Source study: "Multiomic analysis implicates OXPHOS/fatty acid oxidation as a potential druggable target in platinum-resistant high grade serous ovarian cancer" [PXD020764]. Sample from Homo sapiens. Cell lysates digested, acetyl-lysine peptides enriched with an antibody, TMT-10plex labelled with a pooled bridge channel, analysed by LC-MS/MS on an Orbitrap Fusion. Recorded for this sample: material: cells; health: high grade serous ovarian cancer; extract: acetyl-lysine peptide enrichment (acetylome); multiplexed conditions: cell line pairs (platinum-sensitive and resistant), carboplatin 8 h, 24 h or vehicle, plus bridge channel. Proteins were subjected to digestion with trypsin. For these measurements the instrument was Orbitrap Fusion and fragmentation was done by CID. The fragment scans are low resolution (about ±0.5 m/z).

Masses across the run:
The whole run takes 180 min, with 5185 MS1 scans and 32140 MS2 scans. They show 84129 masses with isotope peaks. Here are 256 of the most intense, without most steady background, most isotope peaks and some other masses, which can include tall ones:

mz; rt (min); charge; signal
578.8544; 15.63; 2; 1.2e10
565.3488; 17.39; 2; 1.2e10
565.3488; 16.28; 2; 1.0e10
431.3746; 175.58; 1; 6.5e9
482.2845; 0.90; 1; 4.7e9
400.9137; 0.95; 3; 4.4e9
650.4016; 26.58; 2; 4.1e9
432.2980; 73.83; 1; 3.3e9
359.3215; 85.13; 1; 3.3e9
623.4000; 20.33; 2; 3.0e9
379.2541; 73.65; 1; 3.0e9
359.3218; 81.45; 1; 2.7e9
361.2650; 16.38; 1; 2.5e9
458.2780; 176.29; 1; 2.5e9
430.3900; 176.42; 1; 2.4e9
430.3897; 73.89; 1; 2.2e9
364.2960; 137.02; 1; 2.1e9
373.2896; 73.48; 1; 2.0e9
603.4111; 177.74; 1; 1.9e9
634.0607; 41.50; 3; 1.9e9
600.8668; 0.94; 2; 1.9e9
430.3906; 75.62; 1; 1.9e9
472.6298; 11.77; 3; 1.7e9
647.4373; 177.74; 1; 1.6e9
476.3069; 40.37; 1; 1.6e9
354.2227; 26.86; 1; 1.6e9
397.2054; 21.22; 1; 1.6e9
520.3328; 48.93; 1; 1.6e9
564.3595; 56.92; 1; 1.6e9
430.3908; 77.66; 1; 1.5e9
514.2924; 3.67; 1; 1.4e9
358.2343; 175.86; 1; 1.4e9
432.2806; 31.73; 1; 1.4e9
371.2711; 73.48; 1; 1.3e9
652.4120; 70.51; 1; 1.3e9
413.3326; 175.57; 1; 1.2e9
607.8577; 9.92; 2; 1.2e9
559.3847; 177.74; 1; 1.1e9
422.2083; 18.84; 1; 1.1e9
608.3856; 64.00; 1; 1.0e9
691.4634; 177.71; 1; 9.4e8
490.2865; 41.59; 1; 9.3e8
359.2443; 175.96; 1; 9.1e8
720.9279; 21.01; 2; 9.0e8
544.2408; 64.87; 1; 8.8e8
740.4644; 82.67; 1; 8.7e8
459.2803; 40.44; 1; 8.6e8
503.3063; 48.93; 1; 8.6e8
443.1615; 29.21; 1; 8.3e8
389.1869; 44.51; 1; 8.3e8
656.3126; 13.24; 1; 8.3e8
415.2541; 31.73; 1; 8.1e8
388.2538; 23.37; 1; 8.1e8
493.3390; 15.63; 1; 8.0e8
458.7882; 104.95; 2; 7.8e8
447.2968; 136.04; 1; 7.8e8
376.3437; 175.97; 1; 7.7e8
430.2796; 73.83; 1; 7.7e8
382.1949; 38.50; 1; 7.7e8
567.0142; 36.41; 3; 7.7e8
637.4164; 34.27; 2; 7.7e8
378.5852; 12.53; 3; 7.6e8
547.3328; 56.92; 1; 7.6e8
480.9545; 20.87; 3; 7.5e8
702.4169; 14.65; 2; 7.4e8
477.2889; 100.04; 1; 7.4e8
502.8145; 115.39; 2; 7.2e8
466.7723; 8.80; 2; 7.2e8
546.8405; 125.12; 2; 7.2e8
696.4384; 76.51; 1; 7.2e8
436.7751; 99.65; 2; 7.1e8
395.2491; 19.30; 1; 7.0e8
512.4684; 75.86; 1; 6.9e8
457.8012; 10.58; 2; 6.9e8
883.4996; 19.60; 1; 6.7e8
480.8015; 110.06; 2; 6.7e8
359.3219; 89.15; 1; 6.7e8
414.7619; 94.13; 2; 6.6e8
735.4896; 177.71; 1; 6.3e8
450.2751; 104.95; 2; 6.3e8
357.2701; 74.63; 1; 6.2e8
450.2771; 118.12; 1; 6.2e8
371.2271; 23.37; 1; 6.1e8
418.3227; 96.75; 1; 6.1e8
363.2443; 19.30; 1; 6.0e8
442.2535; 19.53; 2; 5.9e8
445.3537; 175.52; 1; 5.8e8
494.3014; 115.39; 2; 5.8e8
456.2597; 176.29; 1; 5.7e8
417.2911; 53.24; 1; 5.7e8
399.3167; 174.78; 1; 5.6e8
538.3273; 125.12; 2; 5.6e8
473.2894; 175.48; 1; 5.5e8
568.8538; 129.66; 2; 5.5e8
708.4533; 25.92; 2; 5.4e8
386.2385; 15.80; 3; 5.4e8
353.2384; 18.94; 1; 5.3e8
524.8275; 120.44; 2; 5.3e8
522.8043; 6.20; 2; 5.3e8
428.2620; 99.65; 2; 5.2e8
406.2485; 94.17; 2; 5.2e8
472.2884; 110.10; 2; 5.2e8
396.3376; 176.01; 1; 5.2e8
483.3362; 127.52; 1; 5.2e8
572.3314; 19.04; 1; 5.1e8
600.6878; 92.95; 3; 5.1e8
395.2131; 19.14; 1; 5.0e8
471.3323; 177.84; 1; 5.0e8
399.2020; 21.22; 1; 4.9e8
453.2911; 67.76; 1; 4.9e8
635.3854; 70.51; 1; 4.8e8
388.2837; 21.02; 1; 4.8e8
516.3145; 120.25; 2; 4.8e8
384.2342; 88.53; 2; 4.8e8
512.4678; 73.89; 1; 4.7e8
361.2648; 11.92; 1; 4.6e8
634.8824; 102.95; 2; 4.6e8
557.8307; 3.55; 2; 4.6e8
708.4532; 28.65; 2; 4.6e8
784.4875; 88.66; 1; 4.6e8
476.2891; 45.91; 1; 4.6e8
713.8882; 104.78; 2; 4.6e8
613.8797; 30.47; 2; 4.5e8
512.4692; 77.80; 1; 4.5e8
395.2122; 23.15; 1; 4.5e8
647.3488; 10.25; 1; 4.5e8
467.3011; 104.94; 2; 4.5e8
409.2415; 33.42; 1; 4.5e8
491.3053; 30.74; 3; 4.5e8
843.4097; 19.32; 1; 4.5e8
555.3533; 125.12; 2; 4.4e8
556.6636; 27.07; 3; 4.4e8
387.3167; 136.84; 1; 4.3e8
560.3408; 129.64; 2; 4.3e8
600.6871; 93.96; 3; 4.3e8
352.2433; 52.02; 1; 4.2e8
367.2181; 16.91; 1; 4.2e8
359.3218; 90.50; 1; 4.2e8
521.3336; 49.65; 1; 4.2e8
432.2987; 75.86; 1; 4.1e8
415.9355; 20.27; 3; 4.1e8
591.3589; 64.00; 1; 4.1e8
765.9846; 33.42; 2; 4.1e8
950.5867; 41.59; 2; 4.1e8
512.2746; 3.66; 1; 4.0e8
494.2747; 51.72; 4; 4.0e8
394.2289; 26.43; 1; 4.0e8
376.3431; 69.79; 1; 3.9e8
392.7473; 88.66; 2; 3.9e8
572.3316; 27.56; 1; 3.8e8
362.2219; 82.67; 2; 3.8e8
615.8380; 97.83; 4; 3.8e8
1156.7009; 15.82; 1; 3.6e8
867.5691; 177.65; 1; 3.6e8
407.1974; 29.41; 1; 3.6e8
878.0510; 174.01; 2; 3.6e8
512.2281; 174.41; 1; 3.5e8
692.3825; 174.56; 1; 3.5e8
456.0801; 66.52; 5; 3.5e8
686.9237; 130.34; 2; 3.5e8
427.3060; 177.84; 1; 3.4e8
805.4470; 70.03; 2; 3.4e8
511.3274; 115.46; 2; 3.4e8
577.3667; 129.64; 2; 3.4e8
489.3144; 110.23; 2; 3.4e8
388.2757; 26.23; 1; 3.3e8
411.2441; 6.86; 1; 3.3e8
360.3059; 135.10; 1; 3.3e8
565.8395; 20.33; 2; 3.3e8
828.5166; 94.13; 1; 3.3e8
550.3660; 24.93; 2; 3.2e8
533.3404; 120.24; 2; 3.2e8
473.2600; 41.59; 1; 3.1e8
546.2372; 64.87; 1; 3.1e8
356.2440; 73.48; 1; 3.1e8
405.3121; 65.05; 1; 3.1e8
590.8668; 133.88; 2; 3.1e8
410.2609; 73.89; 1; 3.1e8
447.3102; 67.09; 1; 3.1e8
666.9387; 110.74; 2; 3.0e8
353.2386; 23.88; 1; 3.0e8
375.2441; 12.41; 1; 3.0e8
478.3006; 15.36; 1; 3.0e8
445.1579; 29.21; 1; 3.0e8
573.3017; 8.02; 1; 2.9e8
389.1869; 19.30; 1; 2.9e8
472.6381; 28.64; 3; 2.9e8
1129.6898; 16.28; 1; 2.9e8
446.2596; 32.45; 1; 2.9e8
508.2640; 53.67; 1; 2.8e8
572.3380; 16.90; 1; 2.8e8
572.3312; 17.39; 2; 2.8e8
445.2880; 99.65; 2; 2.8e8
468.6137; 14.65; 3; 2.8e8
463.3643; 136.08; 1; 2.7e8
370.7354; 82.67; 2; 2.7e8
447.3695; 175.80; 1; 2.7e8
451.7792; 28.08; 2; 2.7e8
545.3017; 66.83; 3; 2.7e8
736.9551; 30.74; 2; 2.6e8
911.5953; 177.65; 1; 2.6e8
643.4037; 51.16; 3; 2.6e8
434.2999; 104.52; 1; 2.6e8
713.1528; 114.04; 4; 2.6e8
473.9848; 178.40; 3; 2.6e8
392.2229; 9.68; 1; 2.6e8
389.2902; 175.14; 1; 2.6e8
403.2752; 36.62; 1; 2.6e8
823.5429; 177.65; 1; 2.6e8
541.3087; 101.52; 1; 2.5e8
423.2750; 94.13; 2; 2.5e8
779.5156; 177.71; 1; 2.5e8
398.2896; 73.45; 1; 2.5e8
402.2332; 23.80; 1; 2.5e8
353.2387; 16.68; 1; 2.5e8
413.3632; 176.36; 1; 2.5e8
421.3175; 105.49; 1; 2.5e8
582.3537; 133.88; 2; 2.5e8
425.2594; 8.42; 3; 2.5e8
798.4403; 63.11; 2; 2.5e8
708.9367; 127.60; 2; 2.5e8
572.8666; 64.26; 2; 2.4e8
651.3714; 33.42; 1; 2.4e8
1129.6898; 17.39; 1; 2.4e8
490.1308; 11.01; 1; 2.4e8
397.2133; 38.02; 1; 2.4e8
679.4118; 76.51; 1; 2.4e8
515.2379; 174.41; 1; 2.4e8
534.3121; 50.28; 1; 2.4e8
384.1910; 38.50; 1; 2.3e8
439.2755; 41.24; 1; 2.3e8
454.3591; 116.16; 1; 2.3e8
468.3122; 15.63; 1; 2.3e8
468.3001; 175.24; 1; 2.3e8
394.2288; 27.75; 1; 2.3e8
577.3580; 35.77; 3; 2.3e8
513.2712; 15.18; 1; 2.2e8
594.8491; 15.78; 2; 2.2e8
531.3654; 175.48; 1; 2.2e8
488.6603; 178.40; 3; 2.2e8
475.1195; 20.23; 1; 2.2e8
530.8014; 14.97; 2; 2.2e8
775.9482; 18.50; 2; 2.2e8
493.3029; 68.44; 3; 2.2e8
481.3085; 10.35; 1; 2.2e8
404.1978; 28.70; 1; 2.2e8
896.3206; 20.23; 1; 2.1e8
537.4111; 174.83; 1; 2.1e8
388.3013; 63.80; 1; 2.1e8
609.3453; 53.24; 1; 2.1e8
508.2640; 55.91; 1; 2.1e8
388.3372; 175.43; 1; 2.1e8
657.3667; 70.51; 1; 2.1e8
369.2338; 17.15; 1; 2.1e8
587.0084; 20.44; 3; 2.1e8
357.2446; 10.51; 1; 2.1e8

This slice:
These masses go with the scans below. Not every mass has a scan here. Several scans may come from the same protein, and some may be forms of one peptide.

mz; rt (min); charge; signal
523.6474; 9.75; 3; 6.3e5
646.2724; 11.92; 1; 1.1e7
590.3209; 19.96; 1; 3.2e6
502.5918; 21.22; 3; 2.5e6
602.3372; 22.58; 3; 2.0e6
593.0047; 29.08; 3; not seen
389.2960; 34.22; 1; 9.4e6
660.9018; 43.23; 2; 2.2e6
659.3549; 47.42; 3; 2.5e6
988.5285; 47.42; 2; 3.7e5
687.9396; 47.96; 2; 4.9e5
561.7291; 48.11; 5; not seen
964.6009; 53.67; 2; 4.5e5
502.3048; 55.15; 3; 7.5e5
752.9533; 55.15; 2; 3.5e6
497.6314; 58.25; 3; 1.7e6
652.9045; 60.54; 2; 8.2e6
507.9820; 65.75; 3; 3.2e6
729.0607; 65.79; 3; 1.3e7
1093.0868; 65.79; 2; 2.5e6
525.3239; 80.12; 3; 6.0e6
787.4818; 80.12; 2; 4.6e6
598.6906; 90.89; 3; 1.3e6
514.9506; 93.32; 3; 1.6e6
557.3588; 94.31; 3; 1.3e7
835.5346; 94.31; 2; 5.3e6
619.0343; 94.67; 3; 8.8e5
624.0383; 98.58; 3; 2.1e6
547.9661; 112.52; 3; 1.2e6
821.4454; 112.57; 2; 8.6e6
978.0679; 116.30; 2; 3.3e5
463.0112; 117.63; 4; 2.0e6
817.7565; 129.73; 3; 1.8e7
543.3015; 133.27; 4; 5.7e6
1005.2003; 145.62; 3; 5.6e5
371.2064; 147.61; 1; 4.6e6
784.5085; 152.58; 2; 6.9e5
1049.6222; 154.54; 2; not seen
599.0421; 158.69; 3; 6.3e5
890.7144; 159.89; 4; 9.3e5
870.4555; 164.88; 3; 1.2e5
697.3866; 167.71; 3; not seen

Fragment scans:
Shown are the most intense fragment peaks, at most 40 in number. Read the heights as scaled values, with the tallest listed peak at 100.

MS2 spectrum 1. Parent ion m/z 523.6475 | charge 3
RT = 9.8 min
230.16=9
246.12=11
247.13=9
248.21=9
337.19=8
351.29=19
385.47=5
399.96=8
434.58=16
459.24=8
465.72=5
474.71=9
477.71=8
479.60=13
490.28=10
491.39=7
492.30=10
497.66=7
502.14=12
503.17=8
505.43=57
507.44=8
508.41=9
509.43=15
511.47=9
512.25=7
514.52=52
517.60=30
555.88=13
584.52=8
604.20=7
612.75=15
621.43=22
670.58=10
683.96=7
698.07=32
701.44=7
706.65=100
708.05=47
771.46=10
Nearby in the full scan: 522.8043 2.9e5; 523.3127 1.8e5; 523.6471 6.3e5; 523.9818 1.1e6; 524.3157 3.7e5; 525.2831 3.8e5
Best candidate: (tmt)-K(tmt)GGPPSQGGK(ac)R
ID confidence: confident
Source protein: Ribosome biogenesis regulatory protein homolog (RRS1, Q15050)
What each peak is:
698.07	b10^2
517.60	p-H2O^3
351.29	b3^2
434.58	y8^2
612.75	b9^2
555.88	b7^2
771.46	y7
230.16	y4^2
459.24	y4
584.52	b8^2
399.96	b4^2
701.44	b3

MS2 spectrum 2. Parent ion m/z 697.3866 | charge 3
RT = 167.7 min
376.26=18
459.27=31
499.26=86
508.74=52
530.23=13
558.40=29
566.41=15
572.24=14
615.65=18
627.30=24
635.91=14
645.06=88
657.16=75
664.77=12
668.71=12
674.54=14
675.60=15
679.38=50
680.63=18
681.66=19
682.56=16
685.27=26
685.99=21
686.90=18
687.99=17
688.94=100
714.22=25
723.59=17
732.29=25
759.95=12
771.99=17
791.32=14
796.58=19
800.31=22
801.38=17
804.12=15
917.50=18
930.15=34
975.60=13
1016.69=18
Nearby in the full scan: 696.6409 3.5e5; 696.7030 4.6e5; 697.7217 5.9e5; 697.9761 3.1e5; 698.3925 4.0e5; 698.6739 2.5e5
Best candidate: (tmt)-MMAVAALVVNFSQPVAGR
ID confidence: confident
Source protein: Neurolysin, mitochondrial (NLN, Q9BYT8)
What each peak is:
688.94	b11^2
499.26	y5
508.74	b8^2
679.38	y13^2
930.15	b16^2
459.27	b7^2
558.40	b9^2
732.29	b12^2
714.22	y7
627.30	y6
796.58	b13^2
1016.69	b8
917.50	b7
615.65	b10^2
723.59	b12-H2O^2
975.60	y9

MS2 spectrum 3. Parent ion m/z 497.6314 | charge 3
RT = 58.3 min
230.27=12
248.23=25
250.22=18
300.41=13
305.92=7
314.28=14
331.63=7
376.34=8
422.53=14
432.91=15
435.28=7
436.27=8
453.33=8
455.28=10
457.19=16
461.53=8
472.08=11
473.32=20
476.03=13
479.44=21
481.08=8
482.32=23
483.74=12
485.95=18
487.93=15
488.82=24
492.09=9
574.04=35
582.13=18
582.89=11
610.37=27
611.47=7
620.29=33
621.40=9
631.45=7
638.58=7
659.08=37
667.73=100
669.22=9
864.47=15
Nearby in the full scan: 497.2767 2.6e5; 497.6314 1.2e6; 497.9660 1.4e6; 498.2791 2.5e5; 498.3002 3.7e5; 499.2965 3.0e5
Best candidate: (tmt)-LRQPFFQK(ac)R
ID confidence: confident
Source protein: Protein SET (SET, Q01105) (or a close relative)
What each peak is:
659.08	b8^2
574.04	b7^2
620.29	y4
610.37	b3-NH3
482.32	b2-NH3
473.32	y3
250.22	b2^2
864.47	y6
432.91	y6^2
314.28	b3^2
455.28	y3-H2O
621.40	y4 13C
436.27	b5^2
611.47	b3-NH3 13C
331.63	y7^3

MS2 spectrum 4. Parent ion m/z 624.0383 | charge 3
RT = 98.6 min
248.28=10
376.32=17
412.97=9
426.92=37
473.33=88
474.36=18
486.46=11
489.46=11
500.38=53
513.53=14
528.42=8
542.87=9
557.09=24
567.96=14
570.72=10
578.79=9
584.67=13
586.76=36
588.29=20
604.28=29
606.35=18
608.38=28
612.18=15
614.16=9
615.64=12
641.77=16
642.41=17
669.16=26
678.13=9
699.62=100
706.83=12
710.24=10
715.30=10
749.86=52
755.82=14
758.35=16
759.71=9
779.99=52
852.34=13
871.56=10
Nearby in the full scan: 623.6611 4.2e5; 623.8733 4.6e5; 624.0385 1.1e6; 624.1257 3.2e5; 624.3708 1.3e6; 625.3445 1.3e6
Best candidate: (tmt)-IQPFHFIK(ac)DPK(tmt)
ID confidence: confident
Source protein: F-box only protein 22 (FBXO22, Q8NEZ5)
What each peak is:
699.62	b9^2
473.33	y2
500.38	b6^2
426.92	b5^2
557.09	b7^2
588.29	y3
474.36	y2 13C
376.32	y1
641.77	b8^2
758.35	y4
852.34	b5
715.30	b4
871.56	y5
578.79	y7^2

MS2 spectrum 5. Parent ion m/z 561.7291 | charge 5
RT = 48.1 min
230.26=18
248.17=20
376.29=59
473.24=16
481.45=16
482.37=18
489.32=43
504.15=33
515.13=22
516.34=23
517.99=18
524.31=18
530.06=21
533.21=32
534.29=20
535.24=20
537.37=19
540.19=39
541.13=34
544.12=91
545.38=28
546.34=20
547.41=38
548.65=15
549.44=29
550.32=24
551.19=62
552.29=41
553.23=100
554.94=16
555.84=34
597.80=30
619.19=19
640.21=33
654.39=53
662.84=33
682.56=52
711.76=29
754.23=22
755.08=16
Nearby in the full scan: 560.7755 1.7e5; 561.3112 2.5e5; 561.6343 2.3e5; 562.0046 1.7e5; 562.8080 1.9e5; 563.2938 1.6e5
Best candidate: no reliable match

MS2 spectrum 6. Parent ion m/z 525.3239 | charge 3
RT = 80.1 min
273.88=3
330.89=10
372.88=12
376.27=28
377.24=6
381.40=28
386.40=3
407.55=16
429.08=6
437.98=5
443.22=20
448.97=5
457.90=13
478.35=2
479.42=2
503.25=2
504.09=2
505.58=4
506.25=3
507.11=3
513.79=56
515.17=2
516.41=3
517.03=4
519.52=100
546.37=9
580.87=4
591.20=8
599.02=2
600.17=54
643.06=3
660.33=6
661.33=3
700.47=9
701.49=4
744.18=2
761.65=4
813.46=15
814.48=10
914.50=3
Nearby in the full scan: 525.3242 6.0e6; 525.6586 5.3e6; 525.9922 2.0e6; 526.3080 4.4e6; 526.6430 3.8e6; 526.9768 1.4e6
Best candidate: (tmt)-LEEVLTNK(ac)K(tmt)
ID confidence: confident
Source protein: Glutathione S-transferase omega-1 (GSTO1, P78417)
What each peak is:
519.52	p-H2O^3
600.17	b8^2
376.27	y1
381.40	y4^2
407.55	b5^2
813.46	b5
457.90	b6^2
330.89	y3^2
814.48	b5 13C
700.47	b4
546.37	y2
660.33	y3
377.24	y1 13C
437.98	y5^2
701.49	b4 13C
273.88	y2^2
914.50	b6
661.33	y3 13C
478.35	y6-H2O^2

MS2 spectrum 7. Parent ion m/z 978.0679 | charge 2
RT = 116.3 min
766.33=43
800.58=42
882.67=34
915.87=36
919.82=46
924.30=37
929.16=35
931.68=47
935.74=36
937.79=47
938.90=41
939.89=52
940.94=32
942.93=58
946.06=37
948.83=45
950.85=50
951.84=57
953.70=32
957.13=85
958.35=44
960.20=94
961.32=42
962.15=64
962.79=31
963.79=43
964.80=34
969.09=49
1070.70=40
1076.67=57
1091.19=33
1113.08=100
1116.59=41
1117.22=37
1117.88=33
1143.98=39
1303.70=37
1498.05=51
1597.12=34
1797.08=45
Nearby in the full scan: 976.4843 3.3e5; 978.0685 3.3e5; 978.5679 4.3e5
Best candidate: (tmt)-EVGHNIYILALQLSR
ID confidence: probable
Source protein: Inositol 1,4,5-trisphosphate-gated calcium channel ITPR3 (ITPR3, Q14573)
What each peak is:
1076.67	y9
1498.05	y13
969.09	p-H2O^2
766.33	b5
800.58	y7
1303.70	y11
1597.12	y14

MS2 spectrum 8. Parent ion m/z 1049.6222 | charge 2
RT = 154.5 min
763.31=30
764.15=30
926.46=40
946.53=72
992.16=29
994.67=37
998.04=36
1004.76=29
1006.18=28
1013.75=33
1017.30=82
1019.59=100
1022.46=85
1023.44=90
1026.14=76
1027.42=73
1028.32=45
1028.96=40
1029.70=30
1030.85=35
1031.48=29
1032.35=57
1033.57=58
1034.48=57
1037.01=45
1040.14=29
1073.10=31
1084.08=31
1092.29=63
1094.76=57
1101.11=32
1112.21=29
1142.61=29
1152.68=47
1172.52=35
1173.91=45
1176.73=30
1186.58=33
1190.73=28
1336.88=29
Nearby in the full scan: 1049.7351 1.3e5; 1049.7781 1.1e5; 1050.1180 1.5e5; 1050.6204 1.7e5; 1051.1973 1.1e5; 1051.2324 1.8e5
Best candidate: (tmt)-SALFNLALLYSQTAK(tmt)
ID confidence: probable
Source protein: Protein O-mannosyl-transferase TMTC3 (TMTC3, Q6ZXV5)
What each peak is:
946.53	b7
1152.68	y8
926.46	y6
763.31	y5
1336.88	y10

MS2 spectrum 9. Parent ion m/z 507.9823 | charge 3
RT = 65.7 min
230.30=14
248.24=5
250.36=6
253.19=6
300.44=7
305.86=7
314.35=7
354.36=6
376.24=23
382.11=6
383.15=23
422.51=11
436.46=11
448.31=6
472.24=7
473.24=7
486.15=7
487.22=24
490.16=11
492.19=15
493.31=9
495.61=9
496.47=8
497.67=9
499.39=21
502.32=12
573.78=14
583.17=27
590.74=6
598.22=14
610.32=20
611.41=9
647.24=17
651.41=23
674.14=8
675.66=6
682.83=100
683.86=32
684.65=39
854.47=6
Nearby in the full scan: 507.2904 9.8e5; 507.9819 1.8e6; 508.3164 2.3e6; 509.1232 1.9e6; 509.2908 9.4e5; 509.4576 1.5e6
Relative to scan 3, this peptide measures about 31.05 Da heavier. Recurring here: that scan's b2^2, b3^2, b5^2 and b7^2. Moved by the same mass, divided by the ion's charge: that scan's y4 to 651.41 (y3 here), y6^2 to 448.31 (y5^2 here).
Best candidate: (tmt)-LRQPFFQK(tmt)
ID confidence: confident
Source protein: Protein SET (SET, Q01105) (or a close relative)
What each peak is:
487.22	y2-NH3
376.24	y1
651.41	y3
499.39	b2
610.32	b3-NH3
573.78	b7^2
502.32	p-H2O^3
436.46	b5^2
611.41	b3-NH3 13C
314.35	b3^2
250.36	b2^2
854.47	b5-NH3
448.31	y5^2
590.74	y7^2

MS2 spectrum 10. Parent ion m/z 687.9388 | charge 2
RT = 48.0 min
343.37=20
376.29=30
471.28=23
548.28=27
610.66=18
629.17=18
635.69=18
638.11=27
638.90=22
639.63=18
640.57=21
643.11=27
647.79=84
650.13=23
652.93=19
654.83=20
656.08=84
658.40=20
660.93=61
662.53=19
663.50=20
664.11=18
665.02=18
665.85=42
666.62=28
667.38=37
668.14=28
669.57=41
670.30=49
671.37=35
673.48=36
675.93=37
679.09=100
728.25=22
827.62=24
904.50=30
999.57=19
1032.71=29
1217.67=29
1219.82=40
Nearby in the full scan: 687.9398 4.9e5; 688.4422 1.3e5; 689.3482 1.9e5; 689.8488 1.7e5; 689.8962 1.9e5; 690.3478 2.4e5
Best candidate: (tmt)-LQSK(ac)VTAK(tmt)
ID confidence: confident
Source protein: Argininosuccinate synthase (ASS1, P00966)
What each peak is:
679.09	p-H2O^2
647.79	y4
376.29	y1
904.50	y6
1032.71	y7
548.28	y3
827.62	b5
471.28	b2
728.25	b4
343.37	b1
999.57	b7

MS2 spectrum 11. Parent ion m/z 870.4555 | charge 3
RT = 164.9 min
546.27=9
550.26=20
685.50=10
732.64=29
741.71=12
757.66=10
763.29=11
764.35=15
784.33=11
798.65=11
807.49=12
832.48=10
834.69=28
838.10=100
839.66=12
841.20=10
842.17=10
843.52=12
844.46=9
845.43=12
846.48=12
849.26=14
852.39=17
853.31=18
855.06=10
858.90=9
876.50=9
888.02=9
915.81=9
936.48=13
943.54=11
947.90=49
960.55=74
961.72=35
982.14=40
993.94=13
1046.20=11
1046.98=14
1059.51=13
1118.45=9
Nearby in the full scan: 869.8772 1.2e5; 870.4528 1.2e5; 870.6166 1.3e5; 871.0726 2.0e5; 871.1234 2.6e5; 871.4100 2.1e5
Best candidate: (tmt)-AWYLIAWENSSVPVAFSHFR
ID confidence: probable
Source protein: N-alpha-acetyltransferase 40 (NAA40, Q86UY6)
What each peak is:
960.55	y8
961.72	y8 13C
732.64	b10^2
764.35	y6
1059.51	y9
845.43	y7-H2O
763.29	b4
876.50	b5
546.27	y4

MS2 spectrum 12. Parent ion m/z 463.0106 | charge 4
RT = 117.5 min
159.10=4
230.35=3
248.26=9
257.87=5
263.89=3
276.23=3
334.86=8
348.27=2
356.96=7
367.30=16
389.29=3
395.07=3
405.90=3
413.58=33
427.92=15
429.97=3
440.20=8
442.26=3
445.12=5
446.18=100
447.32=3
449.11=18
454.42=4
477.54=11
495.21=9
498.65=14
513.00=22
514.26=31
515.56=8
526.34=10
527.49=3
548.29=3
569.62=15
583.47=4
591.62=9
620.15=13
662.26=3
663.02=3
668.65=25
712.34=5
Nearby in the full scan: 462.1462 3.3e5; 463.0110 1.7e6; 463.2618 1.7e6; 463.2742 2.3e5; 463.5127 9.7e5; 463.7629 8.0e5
Best candidate: (tmt)-HFPGWVALWLHTR
ID confidence: confident
Source protein: DNA-binding protein REPIN1 (REPIN1, Q9BWE0)
What each peak is:
446.18	y11^3
413.58	y6^2
514.26	b2
668.65	y11^2
513.00	b7^2
449.11	y7^2
367.30	b1
427.92	b5^2
569.62	b8^2
498.65	y8^2
620.15	y10^2
477.54	b6^2
526.34	y4
591.62	y9^2
495.21	y12^3
334.86	b4^2
712.34	y5
583.47	a3
159.10	imm(W)
276.23	y2
527.49	y4 13C
263.89	y4^2

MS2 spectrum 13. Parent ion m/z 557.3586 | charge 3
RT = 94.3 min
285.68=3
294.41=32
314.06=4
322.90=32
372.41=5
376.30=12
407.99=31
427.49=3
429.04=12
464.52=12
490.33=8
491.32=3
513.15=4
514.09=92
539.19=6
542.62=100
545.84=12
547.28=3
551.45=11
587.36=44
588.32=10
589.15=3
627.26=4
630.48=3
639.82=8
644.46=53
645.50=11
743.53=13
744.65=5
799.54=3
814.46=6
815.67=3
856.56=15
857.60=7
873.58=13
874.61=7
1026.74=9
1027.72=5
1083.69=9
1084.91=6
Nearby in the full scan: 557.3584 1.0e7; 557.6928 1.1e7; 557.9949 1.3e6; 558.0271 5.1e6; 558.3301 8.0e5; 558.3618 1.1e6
Best candidate: (tmt)-SVTLLIK(ac)GPNK(tmt)
ID confidence: confident
Source protein: T-complex protein 1 subunit zeta (CCT6A, P40227)
What each peak is:
542.62	b8^2
514.09	b7^2
644.46	y4
587.36	y3
294.41	y3^2
322.90	y4^2
407.99	y5^2
856.56	b6
743.53	b5
429.04	b6^2
464.52	y6^2
376.30	y1
645.50	y4 13C
551.45	p-H2O^3
588.32	y3 13C
1026.74	b7
1083.69	b8
490.33	y2
857.60	b6 13C
814.46	y5
1027.72	b7 13C
372.41	b5^2
744.65	b5 13C
630.48	b4
491.32	y2 13C

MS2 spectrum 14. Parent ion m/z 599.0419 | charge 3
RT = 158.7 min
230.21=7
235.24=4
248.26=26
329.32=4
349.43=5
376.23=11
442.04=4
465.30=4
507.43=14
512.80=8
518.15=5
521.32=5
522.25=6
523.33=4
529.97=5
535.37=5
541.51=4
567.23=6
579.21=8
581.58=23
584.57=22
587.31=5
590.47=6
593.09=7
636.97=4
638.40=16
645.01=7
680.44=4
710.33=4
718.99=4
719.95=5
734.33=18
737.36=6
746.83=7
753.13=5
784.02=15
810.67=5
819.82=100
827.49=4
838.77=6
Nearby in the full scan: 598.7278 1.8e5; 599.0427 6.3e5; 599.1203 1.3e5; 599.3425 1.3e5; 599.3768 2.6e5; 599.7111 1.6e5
Best candidate: (tmt)-VIVRFLTVMMK(tmt)
ID confidence: confident
Source protein: Small ribosomal subunit protein uS8 (RPS15A, P62244)
What each peak is:
734.33	y10^2
638.40	y3
507.43	y2
376.23	y1
645.01	b9^2
737.36	y4
529.97	b7^2
541.51	b3
329.32	b1

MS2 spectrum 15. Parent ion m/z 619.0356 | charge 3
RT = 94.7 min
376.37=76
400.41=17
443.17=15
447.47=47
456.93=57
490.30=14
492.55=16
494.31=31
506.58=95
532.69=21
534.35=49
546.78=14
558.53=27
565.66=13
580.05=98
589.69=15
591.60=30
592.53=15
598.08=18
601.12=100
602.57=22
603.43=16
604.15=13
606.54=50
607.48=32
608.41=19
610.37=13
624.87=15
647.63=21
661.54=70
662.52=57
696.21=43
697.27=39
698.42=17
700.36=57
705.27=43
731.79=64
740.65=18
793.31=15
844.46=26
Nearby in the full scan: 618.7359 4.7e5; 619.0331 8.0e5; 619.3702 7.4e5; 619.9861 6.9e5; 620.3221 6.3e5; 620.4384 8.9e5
Best candidate: (tmt)-LVHGYIVFYSAK(tmt)
ID confidence: confident
Source protein: Rho GTPase-activating protein 35 (ARHGAP35, Q9NRY4)
What each peak is:
580.05	b8^2
506.58	b7^2
376.37	y1
661.54	b9^2
456.93	b6^2
534.35	y3
447.47	y2
705.27	b10^2
844.46	y5
740.65	b11^2
400.41	b5^2
610.37	y8^2

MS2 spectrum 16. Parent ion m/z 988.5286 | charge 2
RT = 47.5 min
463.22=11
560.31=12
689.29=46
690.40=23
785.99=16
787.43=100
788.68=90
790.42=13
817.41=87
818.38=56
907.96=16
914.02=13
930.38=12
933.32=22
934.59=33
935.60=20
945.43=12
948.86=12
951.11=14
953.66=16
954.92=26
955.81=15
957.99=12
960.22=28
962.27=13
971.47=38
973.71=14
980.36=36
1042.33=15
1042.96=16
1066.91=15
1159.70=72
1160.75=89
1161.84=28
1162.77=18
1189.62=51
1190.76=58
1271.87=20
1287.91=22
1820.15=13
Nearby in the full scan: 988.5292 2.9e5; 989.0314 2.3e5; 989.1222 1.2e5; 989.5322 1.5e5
Best candidate: (tmt)-ENSEQPQFPGK(ac)SK(tmt)
ID confidence: confident
Source protein: Bromodomain and PHD finger-containing protein 3 (BRPF3, Q9ULD4)
What each peak is:
787.43	y5
817.41	b5
1159.70	y8
818.38	b5 13C
1189.62	b8
689.29	b4
980.36	p-NH3^2
934.59	y6
1287.91	y9
935.60	y6 13C
1042.33	b7
560.31	b3
463.22	y2

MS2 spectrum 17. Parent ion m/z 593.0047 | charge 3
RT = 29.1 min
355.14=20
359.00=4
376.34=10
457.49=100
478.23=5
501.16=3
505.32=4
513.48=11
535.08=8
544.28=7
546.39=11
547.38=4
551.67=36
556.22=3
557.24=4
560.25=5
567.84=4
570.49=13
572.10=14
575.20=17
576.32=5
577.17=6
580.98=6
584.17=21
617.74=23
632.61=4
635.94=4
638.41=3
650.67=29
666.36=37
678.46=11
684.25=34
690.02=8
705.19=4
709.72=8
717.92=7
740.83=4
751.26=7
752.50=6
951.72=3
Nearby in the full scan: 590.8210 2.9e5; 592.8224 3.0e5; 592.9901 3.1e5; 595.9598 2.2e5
Best candidate: no reliable match

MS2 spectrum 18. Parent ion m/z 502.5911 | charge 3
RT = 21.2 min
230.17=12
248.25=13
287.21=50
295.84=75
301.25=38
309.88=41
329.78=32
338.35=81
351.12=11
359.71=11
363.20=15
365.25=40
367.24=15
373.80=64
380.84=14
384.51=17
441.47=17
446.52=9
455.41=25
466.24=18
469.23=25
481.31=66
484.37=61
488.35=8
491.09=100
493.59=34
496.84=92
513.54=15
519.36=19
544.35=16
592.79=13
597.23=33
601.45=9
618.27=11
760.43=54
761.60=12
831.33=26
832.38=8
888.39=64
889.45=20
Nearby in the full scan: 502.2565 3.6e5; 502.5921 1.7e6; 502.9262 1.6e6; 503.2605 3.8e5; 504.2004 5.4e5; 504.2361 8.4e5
Best candidate: (tmt)-HNHGAYQFFR
ID confidence: confident
Source protein: N-alpha-acetyltransferase 40 (NAA40, Q86UY6)
What each peak is:
496.84	p-H2O^3
338.35	b4^2
481.31	b2
888.39	y7
373.80	b5^2
760.43	y5
309.88	b3^2
597.23	y4
831.33	y6
469.23	y3
455.41	b6^2
889.45	y7 13C
519.36	b7^2
367.24	b1
513.54	y8^2
380.84	y5^2 or y9^3
592.79	b8^2
761.60	y5 13C
618.27	b3
832.38	y6 13C

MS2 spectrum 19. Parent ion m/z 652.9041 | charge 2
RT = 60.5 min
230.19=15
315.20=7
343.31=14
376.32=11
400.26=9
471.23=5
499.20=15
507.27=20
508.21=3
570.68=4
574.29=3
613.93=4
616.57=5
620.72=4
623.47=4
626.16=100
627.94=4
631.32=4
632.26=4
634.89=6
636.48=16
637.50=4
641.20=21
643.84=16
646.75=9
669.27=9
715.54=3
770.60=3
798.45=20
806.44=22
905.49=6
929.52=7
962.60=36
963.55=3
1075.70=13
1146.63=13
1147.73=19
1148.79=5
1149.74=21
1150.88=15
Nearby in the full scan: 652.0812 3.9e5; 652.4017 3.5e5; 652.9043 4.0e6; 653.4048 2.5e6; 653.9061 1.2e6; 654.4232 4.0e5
Best candidate: (tmt)-LGVK(ac)EMK(tmt)
ID confidence: confident
Source protein: Charged multivesicular body protein 5 (CHMP5, Q9NZZ3)
What each peak is:
962.60	y6
806.44	y4
798.45	b5
507.27	y2
636.48	y3
643.84	p-H2O^2
499.20	b3
343.31	b1
376.32	y1
400.26	b2
315.20	a1
929.52	b6
905.49	y5
471.23	a3
637.50	y3 13C
963.55	y6 13C
508.21	y2 13C

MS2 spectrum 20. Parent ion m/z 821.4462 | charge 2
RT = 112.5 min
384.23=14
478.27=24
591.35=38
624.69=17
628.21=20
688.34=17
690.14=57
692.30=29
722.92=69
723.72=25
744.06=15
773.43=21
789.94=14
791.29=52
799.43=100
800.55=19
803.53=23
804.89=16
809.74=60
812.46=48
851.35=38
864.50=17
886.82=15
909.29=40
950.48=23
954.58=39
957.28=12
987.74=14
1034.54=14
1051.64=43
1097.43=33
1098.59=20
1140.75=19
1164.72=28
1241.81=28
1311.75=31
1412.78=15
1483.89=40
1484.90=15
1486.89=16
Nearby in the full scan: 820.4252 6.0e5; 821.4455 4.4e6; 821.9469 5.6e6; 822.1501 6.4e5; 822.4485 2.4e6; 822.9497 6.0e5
Best candidate: (tmt)-TFLTVYWTPER
ID confidence: confident
Source protein: Intercellular adhesion molecule 1 (ICAM1, P05362)
What each peak is:
791.29	b5
812.46	p-H2O^2
1051.64	y8
954.58	b6
851.35	y6
591.35	b3
1311.75	y10
692.30	b4
1241.81	b8
1164.72	y9
478.27	b2
950.48	y7
773.43	b5-H2O
1140.75	b7
688.34	y5
384.23	y3-NH3
1034.54	y8-NH3

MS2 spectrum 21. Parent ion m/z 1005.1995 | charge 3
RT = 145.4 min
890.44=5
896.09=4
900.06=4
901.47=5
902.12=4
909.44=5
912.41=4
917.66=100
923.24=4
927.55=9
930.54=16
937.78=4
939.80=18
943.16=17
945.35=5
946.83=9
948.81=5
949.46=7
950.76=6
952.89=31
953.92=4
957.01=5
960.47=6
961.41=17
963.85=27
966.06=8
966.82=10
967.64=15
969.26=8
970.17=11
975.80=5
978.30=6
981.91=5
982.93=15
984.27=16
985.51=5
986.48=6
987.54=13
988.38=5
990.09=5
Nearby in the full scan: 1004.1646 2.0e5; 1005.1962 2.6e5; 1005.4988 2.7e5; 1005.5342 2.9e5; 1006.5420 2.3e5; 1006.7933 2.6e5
Best candidate: (tmt)-VLVTVEEDDTIMEELVDNHGK(ac)K(tmt)
ID confidence: possible
Source protein: N-acetylneuraminate-9-phosphate synthase (NANS, Q9NR45), if the peptide is right
What each peak is: -

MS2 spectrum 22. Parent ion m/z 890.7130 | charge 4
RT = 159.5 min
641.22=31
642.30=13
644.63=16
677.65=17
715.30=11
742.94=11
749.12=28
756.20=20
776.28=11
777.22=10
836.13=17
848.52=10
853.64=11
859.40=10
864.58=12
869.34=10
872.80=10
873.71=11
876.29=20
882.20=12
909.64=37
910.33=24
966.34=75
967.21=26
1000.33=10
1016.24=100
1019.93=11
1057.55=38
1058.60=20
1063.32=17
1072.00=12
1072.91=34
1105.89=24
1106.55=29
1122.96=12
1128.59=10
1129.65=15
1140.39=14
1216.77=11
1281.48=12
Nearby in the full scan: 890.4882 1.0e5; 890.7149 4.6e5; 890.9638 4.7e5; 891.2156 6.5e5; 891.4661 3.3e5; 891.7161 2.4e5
Best candidate: (tmt)-WQNNLLPSRQFGFIVLTTSAGIMDHEEAR
ID confidence: confident
Source protein: Small ribosomal subunit protein uS8 (RPS15A, P62244)
What each peak is:
966.34	b14^2
1057.55	y9
909.64	b13^2
641.22	y5
1058.60	y9 13C
756.20	y6
836.13	b12^2
642.30	y5 13C
1281.48	y23^2
1122.96	b17^2
1072.00	b16^2
1216.77	b19^2
869.34	y7-H2O
1128.59	y10
1000.33	y8

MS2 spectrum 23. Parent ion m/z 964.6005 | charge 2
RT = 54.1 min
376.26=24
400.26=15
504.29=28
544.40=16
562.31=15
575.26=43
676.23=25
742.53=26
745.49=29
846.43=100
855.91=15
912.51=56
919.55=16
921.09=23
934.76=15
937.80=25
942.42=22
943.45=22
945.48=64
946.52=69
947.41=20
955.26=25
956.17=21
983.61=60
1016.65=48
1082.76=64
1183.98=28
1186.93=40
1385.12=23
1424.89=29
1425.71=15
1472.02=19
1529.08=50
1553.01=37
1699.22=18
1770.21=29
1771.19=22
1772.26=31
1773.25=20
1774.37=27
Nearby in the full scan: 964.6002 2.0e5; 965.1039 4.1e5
Best candidate: (tmt)-LTQGAVITLGK(ac)AQK(tmt)
ID confidence: possible
Source protein: StAR-related lipid transfer protein 9 (STARD9, Q9P2P6), if the peptide is right
What each peak is:
912.51	b7
1016.65	y7
575.26	y3
1553.01	b13
745.49	y4
1424.89	b12
504.29	y2
376.26	y1
544.40	a3
1425.71	b12 13C

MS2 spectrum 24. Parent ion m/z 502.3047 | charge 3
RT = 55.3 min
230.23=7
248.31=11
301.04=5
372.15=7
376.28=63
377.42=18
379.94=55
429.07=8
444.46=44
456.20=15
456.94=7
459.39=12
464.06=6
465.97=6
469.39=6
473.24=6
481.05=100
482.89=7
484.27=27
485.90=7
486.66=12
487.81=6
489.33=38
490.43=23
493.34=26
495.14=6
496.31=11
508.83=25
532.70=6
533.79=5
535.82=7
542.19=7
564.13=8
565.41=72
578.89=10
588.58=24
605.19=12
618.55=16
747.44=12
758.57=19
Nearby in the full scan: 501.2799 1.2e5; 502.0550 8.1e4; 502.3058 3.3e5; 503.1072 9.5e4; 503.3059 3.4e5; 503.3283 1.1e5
Best candidate: (tmt)-TSAVK(ac)EELK(tmt)
ID confidence: confident
Source protein: Bromodomain and PHD finger-containing protein 3 (BRPF3, Q9ULD4)
What each peak is:
565.41	b8^2
376.28	y1
379.94	b5^2
444.46	b6^2
489.33	y2 or b3
508.83	b7^2 or y6^2
758.57	b5
377.42	y1 13C
618.55	y3
747.44	y4
459.39	y5^2
496.31	p-H2O^3
578.89	y8-H2O^2

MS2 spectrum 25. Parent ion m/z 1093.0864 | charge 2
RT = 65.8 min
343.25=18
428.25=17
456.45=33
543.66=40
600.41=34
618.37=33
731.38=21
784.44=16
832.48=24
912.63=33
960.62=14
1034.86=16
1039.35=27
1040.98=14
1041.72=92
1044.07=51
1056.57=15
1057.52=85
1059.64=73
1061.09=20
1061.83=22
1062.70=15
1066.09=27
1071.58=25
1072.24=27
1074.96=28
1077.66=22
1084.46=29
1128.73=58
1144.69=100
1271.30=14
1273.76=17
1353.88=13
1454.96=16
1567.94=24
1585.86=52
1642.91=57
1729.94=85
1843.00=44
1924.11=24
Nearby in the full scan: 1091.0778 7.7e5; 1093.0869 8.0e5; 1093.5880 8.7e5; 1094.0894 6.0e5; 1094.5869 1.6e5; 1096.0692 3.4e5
Best candidate: (tmt)-LLSGPSQESPQTLGK(ac)ESR
ID confidence: confident
Source protein: DNA-binding protein REPIN1 (REPIN1, Q9BWE0)
What each peak is:
1144.69	y10
1041.72	b8
1057.52	y9
1729.94	y16
1128.73	b9
1642.91	y15
1585.86	y14
1843.00	y17
600.41	b4
456.45	b2
618.37	y5
912.63	b7
1084.46	p-H2O^2
832.48	y7
1924.11	b16
1567.94	b13
731.38	y6
343.25	b1
1273.76	y11
1454.96	b12
784.44	b6 or y14-H2O^2
960.62	y8
1353.88	b11

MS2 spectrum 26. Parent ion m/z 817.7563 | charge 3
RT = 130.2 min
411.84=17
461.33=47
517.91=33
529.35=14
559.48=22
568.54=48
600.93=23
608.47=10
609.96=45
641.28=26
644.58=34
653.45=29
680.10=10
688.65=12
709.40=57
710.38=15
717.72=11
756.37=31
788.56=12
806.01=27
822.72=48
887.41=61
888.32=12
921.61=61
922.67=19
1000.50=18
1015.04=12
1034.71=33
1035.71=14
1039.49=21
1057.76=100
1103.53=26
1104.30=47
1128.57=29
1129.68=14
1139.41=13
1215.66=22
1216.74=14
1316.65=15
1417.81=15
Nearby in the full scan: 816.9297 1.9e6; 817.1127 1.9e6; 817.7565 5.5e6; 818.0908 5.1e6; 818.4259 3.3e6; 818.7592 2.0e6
Against scan 22, this peptide measures about 1108.58 Da lighter. Recurring here: scan 22's y5, y6, y8 and y10. Shifted by that mass, divided by the ion's charge: that scan's b14^2 to 411.84 (b5^2 here), b16^2 to 517.91 (b7^2 here), b17^2 to 568.54 (b8^2 here).
Best candidate: (tmt)-QFGFIVLTTSAGIMDHEEAR
ID confidence: confident
Source protein: Small ribosomal subunit protein uS8 (RPS15A, P62244)
What each peak is:
921.61	b6
887.41	y7
709.40	b4 or y13^2
822.72	b5
568.54	b8^2
461.33	b6^2
517.91	b7^2
1034.71	b7
756.37	y6
653.45	b10-H2O^2
1128.57	y10
1103.53	b18^2
641.28	y5
1215.66	y11
1039.49	y9-H2O or b17^2
922.67	b6 13C
1000.50	y8
411.84	b5^2
1316.65	y12
1417.81	y13
1216.74	y11 13C
1129.68	y10 13C
529.35	y9^2
1035.71	b7 13C
1139.41	b19^2
888.32	y7 13C
717.72	b12-H2O^2
608.47	y11^2

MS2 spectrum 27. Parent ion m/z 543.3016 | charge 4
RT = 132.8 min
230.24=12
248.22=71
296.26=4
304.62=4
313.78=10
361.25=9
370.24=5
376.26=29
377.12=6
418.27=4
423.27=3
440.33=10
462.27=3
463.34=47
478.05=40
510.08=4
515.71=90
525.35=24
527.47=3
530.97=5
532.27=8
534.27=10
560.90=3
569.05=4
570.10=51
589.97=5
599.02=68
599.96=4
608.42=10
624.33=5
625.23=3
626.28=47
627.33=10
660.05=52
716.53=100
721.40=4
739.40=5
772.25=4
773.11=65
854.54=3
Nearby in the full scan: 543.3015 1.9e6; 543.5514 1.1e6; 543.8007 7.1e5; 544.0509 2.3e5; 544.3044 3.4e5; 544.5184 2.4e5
Best candidate: (tmt)-AHMGMFTELAILYSK(tmt)
ID confidence: confident
Source protein: Clathrin heavy chain 1 (CLTC, Q00610) (or a close relative)
What each peak is:
716.53	b11^2
773.11	y11^2 or b12^2
660.05	b10^2
626.28	b4 or y3
463.34	y2
376.26	y1
608.42	b4-H2O or y3-H2O
313.78	b4^2 or y3^2
377.12	y1 13C
739.40	y4
721.40	y4-H2O
854.54	b13^2
462.27	y6^2

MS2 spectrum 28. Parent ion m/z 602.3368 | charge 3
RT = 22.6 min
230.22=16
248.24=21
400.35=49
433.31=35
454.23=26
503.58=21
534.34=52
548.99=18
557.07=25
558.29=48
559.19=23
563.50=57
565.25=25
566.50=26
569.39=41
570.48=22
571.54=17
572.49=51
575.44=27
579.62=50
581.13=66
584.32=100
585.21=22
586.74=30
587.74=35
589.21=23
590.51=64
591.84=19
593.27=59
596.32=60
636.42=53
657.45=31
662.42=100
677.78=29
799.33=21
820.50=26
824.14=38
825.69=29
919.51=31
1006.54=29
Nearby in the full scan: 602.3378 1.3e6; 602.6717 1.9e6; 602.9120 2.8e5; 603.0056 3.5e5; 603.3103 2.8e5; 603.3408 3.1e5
Best candidate: (tmt)-EGAK(ac)YVSHGATGK(tmt)
ID confidence: confident
Source protein: Argininosuccinate synthase (ASS1, P00966)
What each peak is:
662.42	y5
596.32	p-H2O^3
563.50	b8-H2O^2
636.42	b10^2
534.34	y3
572.49	b8^2
400.35	y6^2
433.31	y2
657.45	b4
919.51	b6
677.78	b11-H2O^2
1006.54	b7
820.50	b5
799.33	y6
591.84	b9-H2O^2

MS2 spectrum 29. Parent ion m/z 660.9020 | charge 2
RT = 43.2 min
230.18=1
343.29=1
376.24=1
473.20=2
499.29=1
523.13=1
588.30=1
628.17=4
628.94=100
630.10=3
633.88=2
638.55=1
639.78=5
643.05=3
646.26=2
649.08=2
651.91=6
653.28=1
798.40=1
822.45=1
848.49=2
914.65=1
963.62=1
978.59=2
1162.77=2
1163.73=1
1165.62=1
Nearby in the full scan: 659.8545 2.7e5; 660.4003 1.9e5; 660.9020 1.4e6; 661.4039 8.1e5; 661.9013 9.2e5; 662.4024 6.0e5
Best candidate: (tmt)-LGVK(ac)EM(ox)K(tmt)
ID confidence: probable
Source protein: Charged multivesicular body protein 5 (CHMP5, Q9NZZ3)
What each peak is:
651.91	p-H2O^2
473.20	b6^2
376.24	y1

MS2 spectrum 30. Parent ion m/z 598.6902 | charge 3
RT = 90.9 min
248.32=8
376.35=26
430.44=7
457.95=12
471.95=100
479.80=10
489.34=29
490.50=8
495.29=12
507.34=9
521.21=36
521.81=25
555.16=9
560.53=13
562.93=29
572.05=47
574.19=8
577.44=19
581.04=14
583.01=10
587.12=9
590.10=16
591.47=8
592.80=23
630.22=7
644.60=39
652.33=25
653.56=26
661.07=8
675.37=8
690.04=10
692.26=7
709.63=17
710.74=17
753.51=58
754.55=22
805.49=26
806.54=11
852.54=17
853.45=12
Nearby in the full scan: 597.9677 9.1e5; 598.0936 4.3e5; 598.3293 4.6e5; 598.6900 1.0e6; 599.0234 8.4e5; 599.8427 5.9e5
Best candidate: (tmt)-ADLYIHVTYIK(tmt)
ID confidence: confident
Source protein: Golgi-resident adenosine 3',5'-bisphosphate 3'-phosphatase (BPNT2, Q9NX62)
What each peak is:
471.95	b6^2
753.51	y4
572.05	b8^2
644.60	b9-H2O^2
521.21	b7^2
562.93	b8-H2O^2
489.34	y2
805.49	b5
376.35	y1
653.56	b9^2
652.33	y3
592.80	p-H2O^3
754.55	y4 13C
852.54	y5
495.29	y6^2
853.45	y5 13C
806.54	b5 13C
690.04	y9^2
490.50	y2 13C
692.26	b4

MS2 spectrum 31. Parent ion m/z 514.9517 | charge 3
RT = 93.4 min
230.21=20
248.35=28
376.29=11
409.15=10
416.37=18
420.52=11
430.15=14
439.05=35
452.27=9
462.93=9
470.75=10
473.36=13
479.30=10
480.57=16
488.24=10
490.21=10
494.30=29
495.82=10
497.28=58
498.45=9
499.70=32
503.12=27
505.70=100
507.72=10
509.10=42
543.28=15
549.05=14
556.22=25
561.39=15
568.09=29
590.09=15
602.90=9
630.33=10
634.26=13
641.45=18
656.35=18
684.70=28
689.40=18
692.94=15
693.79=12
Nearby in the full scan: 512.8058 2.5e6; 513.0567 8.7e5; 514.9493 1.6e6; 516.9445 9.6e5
Best candidate: (tmt)-RSSIWQFFSR
ID confidence: probable
Source protein: C-Jun-amino-terminal kinase-interacting protein 4 (SPAG9, O60271)
What each peak is:
509.10	p-H2O^3
494.30	b6^2
568.09	b7^2
556.22	y4
641.45	b8^2
473.36	b2
409.15	y3

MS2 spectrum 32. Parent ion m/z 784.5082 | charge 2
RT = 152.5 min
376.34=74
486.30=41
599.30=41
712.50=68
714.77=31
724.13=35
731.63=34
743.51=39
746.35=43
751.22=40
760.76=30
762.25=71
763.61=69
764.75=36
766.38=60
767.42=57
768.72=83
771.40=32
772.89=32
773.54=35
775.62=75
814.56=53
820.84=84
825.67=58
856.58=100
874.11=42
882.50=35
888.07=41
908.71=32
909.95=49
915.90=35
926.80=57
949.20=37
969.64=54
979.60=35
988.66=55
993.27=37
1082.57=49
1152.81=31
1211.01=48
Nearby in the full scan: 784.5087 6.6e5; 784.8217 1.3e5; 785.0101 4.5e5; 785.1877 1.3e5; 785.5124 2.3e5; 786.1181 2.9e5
Best candidate: (tmt)-QQLLLTLLLQR
ID confidence: confident
Source protein: Nesprin-2 (SYNE2, Q8WXH0)
What each peak is:
856.58	y7
775.62	p-H2O^2
712.50	b4
825.67	b5
926.80	b6
969.64	y8
1082.57	y9
1211.01	y10
486.30	b2
599.30	b3
743.51	y6
1152.81	b8

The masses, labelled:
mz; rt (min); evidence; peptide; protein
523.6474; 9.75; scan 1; (tmt)-K(tmt)GGPPSQGGK(ac)R; RRS1
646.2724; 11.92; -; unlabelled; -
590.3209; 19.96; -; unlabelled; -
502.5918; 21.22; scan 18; (tmt)-HNHGAYQFFR; NAA40
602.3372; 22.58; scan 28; (tmt)-EGAK(ac)YVSHGATGK(tmt); ASS1
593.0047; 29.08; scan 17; unlabelled; -
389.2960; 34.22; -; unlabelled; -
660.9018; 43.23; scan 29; (tmt)-LGVK(ac)EM(ox)K(tmt); CHMP5
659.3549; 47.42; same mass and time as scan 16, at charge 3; (tmt)-ENSEQPQFPGK(ac)SK(tmt); BRPF3
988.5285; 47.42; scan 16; (tmt)-ENSEQPQFPGK(ac)SK(tmt); BRPF3
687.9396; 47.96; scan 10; (tmt)-LQSK(ac)VTAK(tmt); ASS1
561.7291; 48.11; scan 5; unlabelled; -
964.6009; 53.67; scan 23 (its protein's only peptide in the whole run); (tmt)-LTQGAVITLGK(ac)AQK(tmt) (uncertain); STARD9, if the peptide is right (rests on one peptide)
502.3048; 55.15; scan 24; (tmt)-TSAVK(ac)EELK(tmt); BRPF3
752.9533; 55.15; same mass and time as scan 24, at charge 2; (tmt)-TSAVK(ac)EELK(tmt); BRPF3
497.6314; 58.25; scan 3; (tmt)-LRQPFFQK(ac)R; SET (or a close relative)
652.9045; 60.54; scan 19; (tmt)-LGVK(ac)EMK(tmt); CHMP5
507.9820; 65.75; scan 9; (tmt)-LRQPFFQK(tmt); SET (or a close relative)
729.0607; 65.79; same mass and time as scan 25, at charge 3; (tmt)-LLSGPSQESPQTLGK(ac)ESR; REPIN1
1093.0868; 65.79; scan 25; (tmt)-LLSGPSQESPQTLGK(ac)ESR; REPIN1
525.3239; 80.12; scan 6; (tmt)-LEEVLTNK(ac)K(tmt); GSTO1
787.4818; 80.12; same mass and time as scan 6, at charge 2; (tmt)-LEEVLTNK(ac)K(tmt); GSTO1
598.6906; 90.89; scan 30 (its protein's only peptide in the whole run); (tmt)-ADLYIHVTYIK(tmt); BPNT2 (rests on one peptide)
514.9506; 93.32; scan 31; (tmt)-RSSIWQFFSR; SPAG9
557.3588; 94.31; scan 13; (tmt)-SVTLLIK(ac)GPNK(tmt); CCT6A
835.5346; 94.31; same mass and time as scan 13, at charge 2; (tmt)-SVTLLIK(ac)GPNK(tmt); CCT6A
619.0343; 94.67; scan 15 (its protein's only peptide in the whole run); (tmt)-LVHGYIVFYSAK(tmt); ARHGAP35 (rests on one peptide)
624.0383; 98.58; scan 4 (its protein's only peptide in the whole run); (tmt)-IQPFHFIK(ac)DPK(tmt); FBXO22 (rests on one peptide)
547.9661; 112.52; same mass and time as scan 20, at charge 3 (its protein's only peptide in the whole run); (tmt)-TFLTVYWTPER; ICAM1 (rests on one peptide)
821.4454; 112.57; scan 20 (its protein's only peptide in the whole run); (tmt)-TFLTVYWTPER; ICAM1 (rests on one peptide)
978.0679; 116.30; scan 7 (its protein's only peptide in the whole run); (tmt)-EVGHNIYILALQLSR; ITPR3 (rests on one peptide)
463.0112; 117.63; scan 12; (tmt)-HFPGWVALWLHTR; REPIN1
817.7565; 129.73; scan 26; (tmt)-QFGFIVLTTSAGIMDHEEAR; RPS15A
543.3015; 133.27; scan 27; (tmt)-AHMGMFTELAILYSK(tmt); CLTC (or a close relative)
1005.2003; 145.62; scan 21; (tmt)-VLVTVEEDDTIMEELVDNHGK(ac)K(tmt) (uncertain); NANS, if the peptide is right
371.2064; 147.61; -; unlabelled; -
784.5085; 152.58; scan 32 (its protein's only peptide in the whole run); (tmt)-QQLLLTLLLQR; SYNE2 (rests on one peptide)
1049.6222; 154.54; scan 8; (tmt)-SALFNLALLYSQTAK(tmt); TMTC3
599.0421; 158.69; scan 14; (tmt)-VIVRFLTVMMK(tmt); RPS15A
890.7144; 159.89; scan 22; (tmt)-WQNNLLPSRQFGFIVLTTSAGIMDHEEAR; RPS15A
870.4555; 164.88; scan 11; (tmt)-AWYLIAWENSSVPVAFSHFR; NAA40
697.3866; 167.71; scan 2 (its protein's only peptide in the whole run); (tmt)-MMAVAALVVNFSQPVAGR; NLN (rests on one peptide)

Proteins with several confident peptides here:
- Scans 3 and 9: 2 peptides of Protein SET (SET, Q01105). These scans cover residues 76-84 of its 290 residues. Each could also come from a close relative.
- Scans 10 and 28: 2 peptides of Argininosuccinate synthase (ASS1, P00966). These scans cover residues 109-121 and 405-412 of its 412 residues.
- Scans 11 and 18: 2 peptides of N-alpha-acetyltransferase 40 (NAA40, Q86UY6). These scans cover residues 106-125 and 178-187 of its 237 residues.
- Scans 12 and 25: 2 peptides of DNA-binding protein REPIN1 (REPIN1, Q9BWE0). These scans cover residues 19-36 and 65-77 of its 567 residues.
- Scans 14, 22 and 26: 3 peptides of Small ribosomal subunit protein uS8 (RPS15A, P62244). These scans cover residues 33-43 and 89-117 of its 130 residues.
- Scans 16 and 24: 2 peptides of Bromodomain and PHD finger-containing protein 3 (BRPF3, Q9ULD4). These scans cover residues 79-91 and 542-550 of its 1205 residues.